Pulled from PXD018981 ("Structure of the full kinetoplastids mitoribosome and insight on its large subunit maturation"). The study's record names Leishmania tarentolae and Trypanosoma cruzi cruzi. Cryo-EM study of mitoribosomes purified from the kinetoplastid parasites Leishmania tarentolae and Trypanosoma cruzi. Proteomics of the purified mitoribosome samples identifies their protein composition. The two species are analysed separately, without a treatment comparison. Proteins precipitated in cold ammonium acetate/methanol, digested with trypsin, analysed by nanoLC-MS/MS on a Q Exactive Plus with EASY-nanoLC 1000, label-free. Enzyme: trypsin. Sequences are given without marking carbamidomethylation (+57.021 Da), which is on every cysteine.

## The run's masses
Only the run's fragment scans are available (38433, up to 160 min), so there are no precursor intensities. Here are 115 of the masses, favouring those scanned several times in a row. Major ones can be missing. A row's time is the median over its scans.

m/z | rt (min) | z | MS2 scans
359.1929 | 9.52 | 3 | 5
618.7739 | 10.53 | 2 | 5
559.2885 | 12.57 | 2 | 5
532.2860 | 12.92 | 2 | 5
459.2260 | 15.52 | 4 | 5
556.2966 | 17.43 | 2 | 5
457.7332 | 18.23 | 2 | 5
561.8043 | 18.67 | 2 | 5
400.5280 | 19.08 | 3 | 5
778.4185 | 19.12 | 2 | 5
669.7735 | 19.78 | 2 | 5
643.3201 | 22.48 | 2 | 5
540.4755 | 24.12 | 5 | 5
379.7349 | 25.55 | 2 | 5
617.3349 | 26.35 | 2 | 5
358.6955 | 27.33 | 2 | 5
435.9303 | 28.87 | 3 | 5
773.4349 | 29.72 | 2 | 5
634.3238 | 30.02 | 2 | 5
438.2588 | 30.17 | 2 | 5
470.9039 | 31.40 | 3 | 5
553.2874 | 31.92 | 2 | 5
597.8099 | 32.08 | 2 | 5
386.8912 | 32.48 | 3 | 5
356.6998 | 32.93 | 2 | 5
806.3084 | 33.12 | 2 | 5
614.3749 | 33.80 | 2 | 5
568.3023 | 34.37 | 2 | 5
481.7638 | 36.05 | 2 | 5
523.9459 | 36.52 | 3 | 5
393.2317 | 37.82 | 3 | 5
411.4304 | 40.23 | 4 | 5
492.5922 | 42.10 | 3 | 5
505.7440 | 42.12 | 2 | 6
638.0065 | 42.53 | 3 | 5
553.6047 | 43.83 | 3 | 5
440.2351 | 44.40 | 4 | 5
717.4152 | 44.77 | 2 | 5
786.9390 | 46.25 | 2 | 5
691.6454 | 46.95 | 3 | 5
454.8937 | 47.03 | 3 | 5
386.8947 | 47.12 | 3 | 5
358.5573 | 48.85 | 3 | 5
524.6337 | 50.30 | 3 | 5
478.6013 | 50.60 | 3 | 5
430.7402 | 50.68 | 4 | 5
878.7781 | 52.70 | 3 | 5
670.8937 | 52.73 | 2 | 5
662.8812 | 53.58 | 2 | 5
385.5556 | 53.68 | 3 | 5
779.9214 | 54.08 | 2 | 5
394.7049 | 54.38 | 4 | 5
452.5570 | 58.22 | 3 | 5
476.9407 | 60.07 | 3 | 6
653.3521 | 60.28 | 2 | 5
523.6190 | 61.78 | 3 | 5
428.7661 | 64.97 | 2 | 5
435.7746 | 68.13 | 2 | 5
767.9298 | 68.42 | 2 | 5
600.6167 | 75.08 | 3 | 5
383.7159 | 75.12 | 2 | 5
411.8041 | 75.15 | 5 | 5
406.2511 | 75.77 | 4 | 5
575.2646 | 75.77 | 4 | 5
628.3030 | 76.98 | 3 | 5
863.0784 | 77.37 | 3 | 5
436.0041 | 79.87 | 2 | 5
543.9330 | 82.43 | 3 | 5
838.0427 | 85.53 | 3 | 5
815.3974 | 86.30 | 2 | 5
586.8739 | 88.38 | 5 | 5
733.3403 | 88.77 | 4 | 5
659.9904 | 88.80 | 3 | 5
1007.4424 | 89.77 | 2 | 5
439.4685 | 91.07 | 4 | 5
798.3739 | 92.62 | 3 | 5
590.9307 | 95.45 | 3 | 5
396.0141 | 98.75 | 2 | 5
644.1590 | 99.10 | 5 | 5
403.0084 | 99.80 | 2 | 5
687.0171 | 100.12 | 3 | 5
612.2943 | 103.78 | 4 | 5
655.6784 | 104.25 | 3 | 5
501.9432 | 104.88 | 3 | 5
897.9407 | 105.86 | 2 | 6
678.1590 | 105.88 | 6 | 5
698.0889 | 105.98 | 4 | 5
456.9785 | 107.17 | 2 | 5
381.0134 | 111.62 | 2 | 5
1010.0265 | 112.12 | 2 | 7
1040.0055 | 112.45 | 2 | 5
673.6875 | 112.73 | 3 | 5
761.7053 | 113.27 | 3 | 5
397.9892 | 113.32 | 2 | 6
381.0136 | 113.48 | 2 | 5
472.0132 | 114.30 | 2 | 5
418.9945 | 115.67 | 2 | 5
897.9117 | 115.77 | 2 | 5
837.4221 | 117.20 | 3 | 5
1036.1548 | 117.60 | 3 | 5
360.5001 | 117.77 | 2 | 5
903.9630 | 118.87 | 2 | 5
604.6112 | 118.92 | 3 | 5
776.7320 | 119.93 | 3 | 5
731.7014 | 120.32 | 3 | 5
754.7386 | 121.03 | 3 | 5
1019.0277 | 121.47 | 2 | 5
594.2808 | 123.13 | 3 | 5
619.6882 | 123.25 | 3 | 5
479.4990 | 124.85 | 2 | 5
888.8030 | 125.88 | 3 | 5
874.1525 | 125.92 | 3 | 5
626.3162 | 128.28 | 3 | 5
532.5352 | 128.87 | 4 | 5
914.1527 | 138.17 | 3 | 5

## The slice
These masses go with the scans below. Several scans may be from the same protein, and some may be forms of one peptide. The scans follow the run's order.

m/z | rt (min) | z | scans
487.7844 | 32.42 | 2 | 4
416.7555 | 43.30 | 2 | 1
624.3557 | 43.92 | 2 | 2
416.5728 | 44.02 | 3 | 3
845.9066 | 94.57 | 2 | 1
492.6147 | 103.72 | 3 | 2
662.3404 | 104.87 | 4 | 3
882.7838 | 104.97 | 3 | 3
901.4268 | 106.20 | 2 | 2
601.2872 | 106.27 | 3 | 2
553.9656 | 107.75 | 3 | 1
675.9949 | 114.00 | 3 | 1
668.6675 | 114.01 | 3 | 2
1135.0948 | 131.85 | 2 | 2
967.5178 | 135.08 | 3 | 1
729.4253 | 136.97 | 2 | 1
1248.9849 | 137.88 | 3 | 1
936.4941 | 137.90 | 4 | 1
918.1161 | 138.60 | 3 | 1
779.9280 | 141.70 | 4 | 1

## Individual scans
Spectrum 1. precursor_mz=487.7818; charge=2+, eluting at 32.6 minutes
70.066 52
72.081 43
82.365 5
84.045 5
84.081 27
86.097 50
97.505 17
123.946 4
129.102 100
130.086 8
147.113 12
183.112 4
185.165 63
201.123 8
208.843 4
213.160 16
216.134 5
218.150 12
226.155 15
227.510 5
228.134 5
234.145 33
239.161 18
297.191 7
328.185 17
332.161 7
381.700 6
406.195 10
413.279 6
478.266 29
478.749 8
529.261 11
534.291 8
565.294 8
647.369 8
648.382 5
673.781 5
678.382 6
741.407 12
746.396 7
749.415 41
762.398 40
Best hit: VIDLKGDSK
Match confidence: 99%
From: ATP synthase subunit beta (C3747_137g85, A0A2V2WKF5, Trypanosoma cruzi)
Peak assignments:
72.081	V immonium
84.081	K-NH3 immonium
86.097	L/I immonium
129.102	y1-H2O
130.086	y1-NH3
147.113	y1
185.165	a2
213.160	b2
216.134	y2-H2O
234.145	y2
328.185	b3
381.700	y7++
406.195	y4
534.291	y5
647.369	y6
741.407	b7
762.398	y7

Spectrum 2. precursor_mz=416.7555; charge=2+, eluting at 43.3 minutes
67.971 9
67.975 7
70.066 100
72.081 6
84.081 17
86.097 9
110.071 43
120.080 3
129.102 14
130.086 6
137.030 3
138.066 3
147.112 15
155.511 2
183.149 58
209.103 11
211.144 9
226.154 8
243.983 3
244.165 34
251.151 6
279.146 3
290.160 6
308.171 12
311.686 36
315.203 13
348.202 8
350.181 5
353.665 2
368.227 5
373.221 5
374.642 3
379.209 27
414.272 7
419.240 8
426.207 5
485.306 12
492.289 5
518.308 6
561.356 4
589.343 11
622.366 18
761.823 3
Best hit: PIHAVAPK
Match confidence: 99%
From: ATP synthase subunit beta (C3747_137g85, A0A2V2WKF5, Trypanosoma cruzi)
Peak assignments:
70.066	P immonium
72.081	V immonium
84.081	K-NH3 immonium
86.097	L/I immonium
110.071	H immonium
129.102	y1-H2O
130.086	y1-NH3
147.112	y1
183.149	a2
209.103	int HA
211.144	b2
226.154	y2-H2O
244.165	y2
251.151	int IH
308.171	int HAV
311.686	y6++
315.203	y3
348.202	b3
368.227	y7++
379.209	int HAVA
414.272	y4
419.240	b4
485.306	y5
518.308	b5
589.343	b6
622.366	y6

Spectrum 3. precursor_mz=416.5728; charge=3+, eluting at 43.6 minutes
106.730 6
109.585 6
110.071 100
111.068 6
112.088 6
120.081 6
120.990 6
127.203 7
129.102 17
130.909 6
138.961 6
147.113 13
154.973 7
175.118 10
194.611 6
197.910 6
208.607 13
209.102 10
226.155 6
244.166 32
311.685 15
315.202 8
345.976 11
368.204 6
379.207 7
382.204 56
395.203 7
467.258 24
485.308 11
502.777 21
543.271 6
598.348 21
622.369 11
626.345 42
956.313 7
Relative to scan 2, this peptide measures about 415.20 Da heavier. Recurring here: that scan's y1, y2, y3, y5, y6 and y6++. Shifted by that mass: that scan's b2 to 626.345 (b5 here).
Best hit: QRMPIHAVAPK
Match confidence: 99%
From: ATP synthase subunit beta (C3747_137g85, A0A2V2WKF5, Trypanosoma cruzi)
Peak assignments:
110.071	H immonium
112.088	R-NH3 immonium
129.102	y1-H2O
147.113	y1
208.607	b3++
209.102	int HA
226.155	y2-H2O
244.166	y2
311.685	y6++
315.202	y3
379.207	int HAVA
382.204	b6++
467.258	b8++
485.308	y5
502.777	b9++
598.348	a5
622.369	y6
626.345	b5

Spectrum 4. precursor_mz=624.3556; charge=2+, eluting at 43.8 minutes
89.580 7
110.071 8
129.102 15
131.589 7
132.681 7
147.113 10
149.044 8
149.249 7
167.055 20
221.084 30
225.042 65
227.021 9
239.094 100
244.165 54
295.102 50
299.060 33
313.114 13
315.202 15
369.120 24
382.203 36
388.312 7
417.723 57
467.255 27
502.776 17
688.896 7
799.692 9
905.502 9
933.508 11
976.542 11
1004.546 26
The same neutral mass as scan 3, at another charge and at about the same time. Recurring here: that scan's b6++, b8++, b9++, y1, y2 and y3.
Best hit: QRMPIHAVAPK
Match confidence: 99%
From: ATP synthase subunit beta (C3747_137g85, A0A2V2WKF5, Trypanosoma cruzi)
Peak assignments:
110.071	H immonium
129.102	y1-H2O
147.113	y1
244.165	y2
315.202	y3
382.203	b6++
417.723	b7++
467.255	b8++
502.776	b9++
933.508	b8
976.542	a9
1004.546	b9

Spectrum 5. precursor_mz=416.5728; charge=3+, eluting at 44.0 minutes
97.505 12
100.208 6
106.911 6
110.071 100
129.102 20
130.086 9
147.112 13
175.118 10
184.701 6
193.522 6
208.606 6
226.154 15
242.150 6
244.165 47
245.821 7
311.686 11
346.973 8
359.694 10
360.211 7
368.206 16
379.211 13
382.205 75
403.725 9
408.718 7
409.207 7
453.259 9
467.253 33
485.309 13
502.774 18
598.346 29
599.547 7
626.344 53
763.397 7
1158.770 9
The same precursor as scan 3 and at about the same time. Recurring here: that scan's b5, b6++, b8++, b9++, y1, y2, y5 and y6++.
Best hit: QRMPIHAVAPK
Match confidence: 99%
From: ATP synthase subunit beta (C3747_137g85, A0A2V2WKF5, Trypanosoma cruzi)
Peak assignments:
110.071	H immonium
129.102	y1-H2O
130.086	y1-NH3
147.112	y1
208.606	b3++
226.154	y2-H2O
242.150	int AVA
244.165	y2
311.686	y6++
379.211	int HAVA
382.205	b6++
408.718	b7-H2O++
409.207	b7-NH3++
467.253	b8++
485.309	y5
502.774	b9++
598.346	a5
626.344	b5
763.397	b6

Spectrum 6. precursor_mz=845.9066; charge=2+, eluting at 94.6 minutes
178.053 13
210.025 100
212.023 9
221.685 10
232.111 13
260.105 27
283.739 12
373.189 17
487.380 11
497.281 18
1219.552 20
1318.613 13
Best hit: CVLVYGQMNEPPGAR
Match confidence: 90%
From: ATP synthase subunit beta (C3747_137g85, A0A2V2WKF5, Trypanosoma cruzi)
Peak assignments:
232.111	a2
260.105	b2
373.189	b3
497.281	y5
1219.552	y11
1318.613	y12

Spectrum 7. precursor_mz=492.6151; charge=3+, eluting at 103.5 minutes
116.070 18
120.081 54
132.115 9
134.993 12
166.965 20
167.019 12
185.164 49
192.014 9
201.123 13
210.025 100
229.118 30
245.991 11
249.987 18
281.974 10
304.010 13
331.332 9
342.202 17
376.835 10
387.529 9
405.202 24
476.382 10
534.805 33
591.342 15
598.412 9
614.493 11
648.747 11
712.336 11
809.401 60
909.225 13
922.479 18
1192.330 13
Best hit: VIDLILPYCKGGK
Match confidence: 90%
From: ATP synthase subunit beta (C3747_137g85, A0A2V2WKF5, Trypanosoma cruzi)
Peak assignments:
185.164	a2
342.202	int IDL
405.202	y7++
712.336	y6
809.401	y7
922.479	y8

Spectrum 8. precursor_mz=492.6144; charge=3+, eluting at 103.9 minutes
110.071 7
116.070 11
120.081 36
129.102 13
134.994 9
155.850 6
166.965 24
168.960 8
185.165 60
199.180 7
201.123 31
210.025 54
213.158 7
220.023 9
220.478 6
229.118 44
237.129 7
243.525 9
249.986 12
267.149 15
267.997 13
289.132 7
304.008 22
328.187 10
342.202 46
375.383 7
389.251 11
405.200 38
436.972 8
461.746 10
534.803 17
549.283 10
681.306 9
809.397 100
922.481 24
Same precursor as scan 7 and at about the same time. Recurring here: scan 7's y7, y7++ and y8.
Best hit: VIDLILPYCKGGK
Match confidence: 99%
From: ATP synthase subunit beta (C3747_137g85, A0A2V2WKF5, Trypanosoma cruzi)
Peak assignments:
129.102	y1-H2O
185.165	a2
213.158	b2
328.187	b3
342.202	int IDL
389.251	y4
405.200	y7++
461.746	y8++
549.283	y5
809.397	y7
922.481	y8

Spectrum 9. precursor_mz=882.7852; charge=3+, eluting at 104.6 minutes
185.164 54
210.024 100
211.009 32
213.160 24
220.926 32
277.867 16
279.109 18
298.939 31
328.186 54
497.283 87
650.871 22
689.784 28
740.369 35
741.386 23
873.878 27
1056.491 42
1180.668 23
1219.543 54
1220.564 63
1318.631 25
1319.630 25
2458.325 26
Against scan 6, the neutral mass is about 955.54 Da heavier. The peaks in common include scan 6's y5, y11 and y12.
Best hit: VIDLKGDSKCVLVYGQMNEPPGAR
Match confidence: 90%
From: ATP synthase subunit beta (C3747_137g85, A0A2V2WKF5, Trypanosoma cruzi)
Peak assignments:
185.164	a2
213.160	b2
328.186	b3
497.283	y5
740.369	y7
1056.491	y10
1219.543	y11
1318.631	y12
1319.630	y12 iso1

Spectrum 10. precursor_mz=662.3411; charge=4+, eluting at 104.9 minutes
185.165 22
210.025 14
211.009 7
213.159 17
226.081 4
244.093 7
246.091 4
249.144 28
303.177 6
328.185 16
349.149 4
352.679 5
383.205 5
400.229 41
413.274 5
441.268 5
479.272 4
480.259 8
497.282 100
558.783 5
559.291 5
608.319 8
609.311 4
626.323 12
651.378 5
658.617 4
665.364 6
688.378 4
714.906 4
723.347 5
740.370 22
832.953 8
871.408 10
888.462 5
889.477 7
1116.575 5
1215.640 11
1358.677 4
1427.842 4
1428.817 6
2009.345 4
The same neutral mass as scan 9, in a different charge state and at about the same time. The peaks in common include scan 9's b2, b3, y5 and y7.
Best hit: VIDLKGDSKCVLVYGQMNEPPGAR
Match confidence: 90%
From: ATP synthase subunit beta (C3747_137g85, A0A2V2WKF5, Trypanosoma cruzi)
Peak assignments:
185.165	a2
213.159	b2
226.081	int NE-H2O
244.093	int NE
246.091	int MN
249.144	y5++
303.177	y3
328.185	b3
349.149	int YGQ
383.205	y4-NH3
400.229	y4
413.274	a4
441.268	b4
480.259	y5-NH3
497.282	y5
558.783	b10++
608.319	b11++
626.323	y6
723.347	y7-NH3
740.370	y7
871.408	y8
888.462	b16++
1116.575	b10
1215.640	b11

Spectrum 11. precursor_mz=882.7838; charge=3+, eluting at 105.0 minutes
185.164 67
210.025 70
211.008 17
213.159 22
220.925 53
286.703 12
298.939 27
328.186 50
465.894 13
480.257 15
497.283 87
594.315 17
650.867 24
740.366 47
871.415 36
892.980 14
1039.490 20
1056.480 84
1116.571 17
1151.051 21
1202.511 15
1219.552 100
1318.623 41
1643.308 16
Same precursor as scan 9 and at about the same time. Shared peaks include scan 9's b2, b3, y5, y7, y10, y11 and y12.
Best hit: VIDLKGDSKCVLVYGQMNEPPGAR
Match confidence: 90%
From: ATP synthase subunit beta (C3747_137g85, A0A2V2WKF5, Trypanosoma cruzi)
Peak assignments:
185.164	a2
213.159	b2
328.186	b3
480.257	y5-NH3
497.283	y5
740.366	y7
871.415	y8
1039.490	y19++
1056.480	y10
1116.571	b10
1202.511	y11-NH3
1219.552	y11
1318.623	y12

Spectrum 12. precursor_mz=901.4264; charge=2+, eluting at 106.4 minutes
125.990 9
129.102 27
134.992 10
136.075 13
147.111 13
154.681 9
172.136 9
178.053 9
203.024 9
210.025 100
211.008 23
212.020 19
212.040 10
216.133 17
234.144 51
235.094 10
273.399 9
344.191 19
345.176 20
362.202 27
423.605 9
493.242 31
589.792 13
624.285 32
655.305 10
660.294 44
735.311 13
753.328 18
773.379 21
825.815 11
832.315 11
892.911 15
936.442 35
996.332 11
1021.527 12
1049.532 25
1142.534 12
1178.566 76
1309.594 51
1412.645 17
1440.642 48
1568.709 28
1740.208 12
Best hit: TREGTDLYLEMMQSK
Match confidence: 99%
From: ATP synthase subunit beta (C3747_137g85, A0A2V2WKF5, Trypanosoma cruzi)
Peak assignments:
129.102	y1-H2O
136.075	Y immonium
147.111	y1
216.133	y2-H2O
234.144	y2
344.191	y3-H2O
345.176	y3-NH3
362.202	y3
493.242	y4
589.792	b10++
624.285	y5
655.305	b11++
660.294	b6
735.311	y6-H2O
753.328	y6
773.379	b7
892.911	precursor-NH3++
936.442	b8
1021.527	a9
1049.532	b9
1178.566	b10
1309.594	b11
1412.645	a12
1440.642	b12
1568.709	b13

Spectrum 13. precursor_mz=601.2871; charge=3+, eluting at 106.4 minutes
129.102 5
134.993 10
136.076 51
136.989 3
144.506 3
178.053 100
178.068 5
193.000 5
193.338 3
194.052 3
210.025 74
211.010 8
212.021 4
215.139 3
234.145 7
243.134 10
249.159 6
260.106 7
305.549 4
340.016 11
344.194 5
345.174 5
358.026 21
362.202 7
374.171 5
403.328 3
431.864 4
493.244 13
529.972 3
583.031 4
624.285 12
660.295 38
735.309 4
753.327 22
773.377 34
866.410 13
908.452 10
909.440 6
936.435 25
The same neutral mass as scan 12, in a different charge state and at about the same time. Recurring here: that scan's b6, b7, b8, y2, y3, y4, y5 and y6.
Best hit: TREGTDLYLEMMQSK
Match confidence: 99%
From: ATP synthase subunit beta (C3747_137g85, A0A2V2WKF5, Trypanosoma cruzi)
Peak assignments:
129.102	y1-H2O
136.076	Y immonium
215.139	int LE-CO
234.145	y2
243.134	int LE
260.106	int MQ
344.194	y3-H2O
345.174	y3-NH3
362.202	y3
374.171	int LEM
493.244	y4
624.285	y5
660.295	b6
735.309	y6-H2O
753.327	y6
773.377	b7
866.410	y7
908.452	a8
936.435	b8

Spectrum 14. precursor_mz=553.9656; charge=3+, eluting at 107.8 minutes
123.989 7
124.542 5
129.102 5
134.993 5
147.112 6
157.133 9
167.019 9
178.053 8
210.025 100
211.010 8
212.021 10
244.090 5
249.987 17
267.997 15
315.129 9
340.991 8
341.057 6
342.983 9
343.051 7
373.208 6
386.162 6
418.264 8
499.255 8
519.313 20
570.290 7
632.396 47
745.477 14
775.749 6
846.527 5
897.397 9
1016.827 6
Best hit: LADQAAEDTILTTGIK
Match confidence: 99%
From: ATP synthase subunit beta (C3747_137g85, A0A2V2WKF5, Trypanosoma cruzi)
Peak assignments:
129.102	y1-H2O
147.112	y1
157.133	a2
315.129	int ADQ
373.208	int LTTG
418.264	y4
499.255	b5
519.313	y5
570.290	b6
632.396	y6
745.477	y7
846.527	y8
897.397	b9-H2O

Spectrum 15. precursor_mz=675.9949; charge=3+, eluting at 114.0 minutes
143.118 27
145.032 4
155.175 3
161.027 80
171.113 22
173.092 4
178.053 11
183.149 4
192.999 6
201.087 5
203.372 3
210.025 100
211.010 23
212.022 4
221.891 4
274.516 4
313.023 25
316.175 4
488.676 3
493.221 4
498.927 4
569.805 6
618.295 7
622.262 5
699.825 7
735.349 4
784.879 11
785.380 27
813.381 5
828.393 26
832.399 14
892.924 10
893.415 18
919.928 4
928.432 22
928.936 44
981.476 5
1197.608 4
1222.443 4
Best hit: not identified

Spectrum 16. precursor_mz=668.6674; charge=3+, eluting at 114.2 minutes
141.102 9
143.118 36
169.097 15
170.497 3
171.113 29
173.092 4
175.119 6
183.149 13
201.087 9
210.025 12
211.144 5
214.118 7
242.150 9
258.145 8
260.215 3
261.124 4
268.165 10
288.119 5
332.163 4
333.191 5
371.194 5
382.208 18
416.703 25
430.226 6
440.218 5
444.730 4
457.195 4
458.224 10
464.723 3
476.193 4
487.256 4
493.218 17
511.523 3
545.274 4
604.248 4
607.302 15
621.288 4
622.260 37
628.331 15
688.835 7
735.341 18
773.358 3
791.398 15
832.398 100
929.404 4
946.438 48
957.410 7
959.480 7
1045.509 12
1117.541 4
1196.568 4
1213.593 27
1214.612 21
Best hit: AVAESGIYPAVNPLECASR
Match confidence: 99%
From: ATP synthase subunit beta (C3747_137g85, A0A2V2WKF5, Trypanosoma cruzi)
Peak assignments:
141.102	int PA-CO
143.118	a2
169.097	int PA
171.113	b2
173.092	int AE-CO
175.119	y1
183.149	int PL-CO
201.087	int AE
211.144	int PL
214.118	int VN
242.150	b3
258.145	int SGI
261.124	int YP
268.165	int PAV
288.119	int AES
332.163	int YPA
333.191	y3
371.194	b4
382.208	int PAVN
416.703	y7++
440.218	b5-H2O
458.224	b5
464.723	y8-H2O++
476.193	y4-NH3
493.218	y4
604.248	y5-H2O
607.302	y11++
622.260	y5
628.331	b7
688.835	y12++
735.341	y6
791.398	b8
832.398	y7
946.438	y8
959.480	b10
1045.509	y9
1196.568	y11-NH3
1213.593	y11

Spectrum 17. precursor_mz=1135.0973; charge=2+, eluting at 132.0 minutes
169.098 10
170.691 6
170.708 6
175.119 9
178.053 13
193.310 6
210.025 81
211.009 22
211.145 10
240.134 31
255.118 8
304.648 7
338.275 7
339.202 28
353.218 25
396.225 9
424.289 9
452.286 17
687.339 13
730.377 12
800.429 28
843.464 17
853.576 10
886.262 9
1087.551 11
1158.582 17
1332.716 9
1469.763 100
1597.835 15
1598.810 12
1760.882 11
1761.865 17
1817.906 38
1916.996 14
Best hit: IPAAVGYQPTLAEDLGQLQER
Match confidence: 99%
From: ATP synthase subunit beta (C3747_137g85, A0A2V2WKF5, Trypanosoma cruzi)
Peak assignments:
169.098	int PA
175.119	y1
211.145	b2
240.134	int PAA
339.202	int PAAV
353.218	b4
396.225	int PAAVG
452.286	b5
730.377	y6
800.429	b8
843.464	y7
1087.551	y9
1158.582	y10
1469.763	y13
1597.835	y14
1760.882	y15
1817.906	y16
1916.996	y17

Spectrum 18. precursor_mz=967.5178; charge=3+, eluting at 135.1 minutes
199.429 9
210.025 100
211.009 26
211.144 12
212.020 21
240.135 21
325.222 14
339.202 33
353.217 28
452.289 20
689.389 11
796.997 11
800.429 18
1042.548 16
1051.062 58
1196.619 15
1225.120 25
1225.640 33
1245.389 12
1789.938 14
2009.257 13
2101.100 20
Relative to scan 17, this peptide measures about 631.35 Da heavier. Shared peaks include scan 17's b2, b4, b5 and b8. Shifted by that mass: scan 17's y10 to 1789.938 (y16 here), y13 to 2101.100 (y19 here).
Best hit: IPAAVGYQPTLAEDLGQLQERITSTTK
Match confidence: 60%
Could also be: something else - 40%
From: ATP synthase subunit beta (C3747_137g85, A0A2V2WKF5, Trypanosoma cruzi), if the peptide is right
Peak assignments:
211.144	b2
240.135	int PAA
325.222	a4
339.202	int PAAV
353.217	b4
452.289	b5
800.429	b8
1042.548	y19-NH3++
1051.062	y19++
1196.619	y21++
1225.120	y22++
1789.938	y16
2101.100	y19

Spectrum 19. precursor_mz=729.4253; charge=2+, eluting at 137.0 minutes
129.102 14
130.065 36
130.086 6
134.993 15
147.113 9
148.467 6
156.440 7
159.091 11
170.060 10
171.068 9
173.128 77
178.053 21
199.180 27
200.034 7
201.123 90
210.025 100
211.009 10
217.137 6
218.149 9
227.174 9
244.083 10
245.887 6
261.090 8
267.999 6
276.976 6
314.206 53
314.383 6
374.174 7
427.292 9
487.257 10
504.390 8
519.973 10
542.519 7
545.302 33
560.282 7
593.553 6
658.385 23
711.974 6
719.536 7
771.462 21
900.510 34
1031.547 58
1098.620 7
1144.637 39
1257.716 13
Best hit: TVIIMELINNVAK
Match confidence: 99%
From: ATP synthase subunit beta (C3747_137g85, A0A2V2WKF5, Trypanosoma cruzi)
Peak assignments:
129.102	y1-H2O
130.086	y1-NH3
147.113	y1
173.128	a2
199.180	int II-CO
201.123	b2
218.149	y2
227.174	int II
261.090	int ME
314.206	b3
374.174	int IME
427.292	b4
487.257	int IIME
545.302	y5
658.385	y6
771.462	y7
900.510	y8
1031.547	y9
1144.637	y10
1257.716	y11

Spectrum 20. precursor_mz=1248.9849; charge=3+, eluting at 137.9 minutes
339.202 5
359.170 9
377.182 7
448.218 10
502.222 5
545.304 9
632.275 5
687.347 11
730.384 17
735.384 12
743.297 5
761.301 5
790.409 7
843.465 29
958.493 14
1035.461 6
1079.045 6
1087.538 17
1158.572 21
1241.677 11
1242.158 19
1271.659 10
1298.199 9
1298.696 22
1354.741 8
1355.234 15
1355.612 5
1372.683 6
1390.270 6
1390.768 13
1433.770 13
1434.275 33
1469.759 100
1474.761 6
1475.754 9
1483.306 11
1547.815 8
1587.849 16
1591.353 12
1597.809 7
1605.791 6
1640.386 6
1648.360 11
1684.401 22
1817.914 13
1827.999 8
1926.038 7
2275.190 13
Best hit: FTQANSEVSALLGRIPAAVGYQPTLAEDLGQLQER as its M+2 isotope
Match confidence: 99%
From: ATP synthase subunit beta (C3747_137g85, A0A2V2WKF5, Trypanosoma cruzi)
Peak assignments:
339.202	int PAAV
359.170	b3-H2O
377.182	b3
448.218	b4
545.304	y4
632.275	b6-NH3
730.384	y6
735.384	y13++
761.301	b7-NH3
790.409	y14-H2O++
843.465	y7
958.493	y8
1035.461	b10
1087.538	y9
1158.572	y10
1271.659	y11
1298.199	y24++
1298.696	y24++ iso1
1354.741	y25++
1355.234	y25++ iso1
1390.270	y26++
1390.768	y26++ iso1
1433.770	y27++
1434.275	y27++ iso1
1469.759	y13
1474.761	b14
1475.754	b14 iso1
1483.306	y28++
1547.815	y29++
1587.849	b15
1591.353	y30++
1597.809	y14
1648.360	y31++
1817.914	y16
1926.038	b19

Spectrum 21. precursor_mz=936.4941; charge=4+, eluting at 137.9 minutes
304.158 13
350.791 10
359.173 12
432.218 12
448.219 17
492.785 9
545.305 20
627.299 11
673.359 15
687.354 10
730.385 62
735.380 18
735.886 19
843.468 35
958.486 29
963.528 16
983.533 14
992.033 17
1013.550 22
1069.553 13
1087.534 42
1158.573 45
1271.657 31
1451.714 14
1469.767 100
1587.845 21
Compared with scan 17, the neutral mass is about 1473.77 Da heavier. The peaks in common include scan 17's y6, y7, y9, y10 and y13.
Best hit: FTQANSEVSALLGRIPAAVGYQPTLAEDLGQLQER
Match confidence: 90%
From: ATP synthase subunit beta (C3747_137g85, A0A2V2WKF5, Trypanosoma cruzi)
Peak assignments:
304.158	y2
359.173	b3-H2O
432.218	y3
448.219	b4
545.305	y4
627.299	int PTLAED
673.359	y5
730.385	y6
735.380	y13++
735.886	y13++ iso1
843.468	y7
958.486	y8
963.528	b19++
983.533	b20-NH3++
992.033	b20++
1069.553	y20-H2O++
1087.534	y9
1158.573	y10
1271.657	y11
1469.767	y13
1587.845	b15

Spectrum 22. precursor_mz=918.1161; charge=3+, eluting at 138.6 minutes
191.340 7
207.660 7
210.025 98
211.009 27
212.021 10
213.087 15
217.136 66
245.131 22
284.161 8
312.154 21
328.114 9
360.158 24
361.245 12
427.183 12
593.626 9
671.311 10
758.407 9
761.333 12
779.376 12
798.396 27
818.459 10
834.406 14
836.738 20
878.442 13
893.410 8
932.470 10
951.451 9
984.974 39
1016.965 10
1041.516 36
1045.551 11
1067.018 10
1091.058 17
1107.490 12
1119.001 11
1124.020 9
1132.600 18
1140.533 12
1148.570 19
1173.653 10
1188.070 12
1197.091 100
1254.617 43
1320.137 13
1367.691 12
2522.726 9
Best hit: IMDPDVISVDHYNVAQDVVQMLTK, carrying a sodium ion in place of a proton (+21.982 Da) at an undetermined site
Match confidence: 90%
From: ATP synthase subunit beta (C3747_137g85, A0A2V2WKF5, Trypanosoma cruzi)
Peak assignments:
213.087	int DP
217.136	a2
245.131	b2
312.154	int PDV
328.114	int DPD
360.158	b3
361.245	y3
427.183	int DPDV
671.311	b6
761.333	b13++
798.396	y21+++
836.738	y22+++
932.470	y16-H2O++
984.974	y17++
1041.516	y18++
1067.018	b19++
1091.058	y19++
1107.490	b10
1132.600	y10
1148.570	y20++
1188.070	y21-H2O++
1197.091	y21++
1254.617	y22++
1320.137	y23++

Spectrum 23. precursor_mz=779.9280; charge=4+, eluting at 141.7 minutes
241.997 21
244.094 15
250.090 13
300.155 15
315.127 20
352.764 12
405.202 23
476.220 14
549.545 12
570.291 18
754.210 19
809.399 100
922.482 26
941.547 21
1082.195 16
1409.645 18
Compared with scan 7, the neutral mass is about 1640.86 Da heavier. Shared peaks include scan 7's y7, y7++ and y8.
Best hit: LADQAAEDTILTTGIKVIDLILPYCKGGK
Match confidence: 60%
Could also be: something else - 40%
From: ATP synthase subunit beta (C3747_137g85, A0A2V2WKF5, Trypanosoma cruzi), if the peptide is right
Peak assignments:
244.094	int DQ
300.155	b3
315.127	int ADQ
405.202	y7++
570.291	b6
809.399	y7
922.482	y8

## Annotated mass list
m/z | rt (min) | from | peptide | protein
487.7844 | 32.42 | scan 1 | VIDLKGDSK | ATP synthase subunit beta (A0A2V2WKF5)
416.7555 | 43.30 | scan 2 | PIHAVAPK | ATP synthase subunit beta (A0A2V2WKF5)
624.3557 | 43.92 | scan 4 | QRMPIHAVAPK | ATP synthase subunit beta (A0A2V2WKF5)
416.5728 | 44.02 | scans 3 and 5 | QRMPIHAVAPK | ATP synthase subunit beta (A0A2V2WKF5)
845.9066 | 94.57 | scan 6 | CVLVYGQMNEPPGAR | ATP synthase subunit beta (A0A2V2WKF5)
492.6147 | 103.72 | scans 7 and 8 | VIDLILPYCKGGK | ATP synthase subunit beta (A0A2V2WKF5)
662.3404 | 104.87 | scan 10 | VIDLKGDSKCVLVYGQMNEPPGAR | ATP synthase subunit beta (A0A2V2WKF5)
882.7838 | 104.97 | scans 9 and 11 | VIDLKGDSKCVLVYGQMNEPPGAR | ATP synthase subunit beta (A0A2V2WKF5)
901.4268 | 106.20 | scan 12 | TREGTDLYLEMMQSK | ATP synthase subunit beta (A0A2V2WKF5)
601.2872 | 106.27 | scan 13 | TREGTDLYLEMMQSK | ATP synthase subunit beta (A0A2V2WKF5)
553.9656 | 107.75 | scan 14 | LADQAAEDTILTTGIK | ATP synthase subunit beta (A0A2V2WKF5)
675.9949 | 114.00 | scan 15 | unassigned | -
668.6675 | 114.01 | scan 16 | AVAESGIYPAVNPLECASR | ATP synthase subunit beta (A0A2V2WKF5)
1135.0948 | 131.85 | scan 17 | IPAAVGYQPTLAEDLGQLQER | ATP synthase subunit beta (A0A2V2WKF5)
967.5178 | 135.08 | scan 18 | IPAAVGYQPTLAEDLGQLQERITSTTK (uncertain) | ATP synthase subunit beta (A0A2V2WKF5), if the peptide is right
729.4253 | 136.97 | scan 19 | TVIIMELINNVAK | ATP synthase subunit beta (A0A2V2WKF5)
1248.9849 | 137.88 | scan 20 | FTQANSEVSALLGRIPAAVGYQPTLAEDLGQLQER as its M+2 isotope | ATP synthase subunit beta (A0A2V2WKF5)
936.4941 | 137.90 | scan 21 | FTQANSEVSALLGRIPAAVGYQPTLAEDLGQLQER | ATP synthase subunit beta (A0A2V2WKF5)
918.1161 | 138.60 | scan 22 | IMDPDVISVDHYNVAQDVVQMLTK and a sodium ion in place of a proton (+21.982 Da), position not fixed by the fragments | ATP synthase subunit beta (A0A2V2WKF5)
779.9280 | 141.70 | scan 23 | LADQAAEDTILTTGIKVIDLILPYCKGGK (uncertain) | ATP synthase subunit beta (A0A2V2WKF5), if the peptide is right

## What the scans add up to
- Scans 1, 2, 3, 4, 5, 6, 7, 8, 9, 10, 11, 12, 13, 14, 16, 17, 19, 20, 21 and 22: 13 peptides of ATP synthase subunit beta (C3747_137g85, A0A2V2WKF5, Trypanosoma cruzi). These scans cover residues 136-175, 187-199, 214-252, 284-318 and 361-403 of its 518 residues. Scans 18 and 23 may belong here too.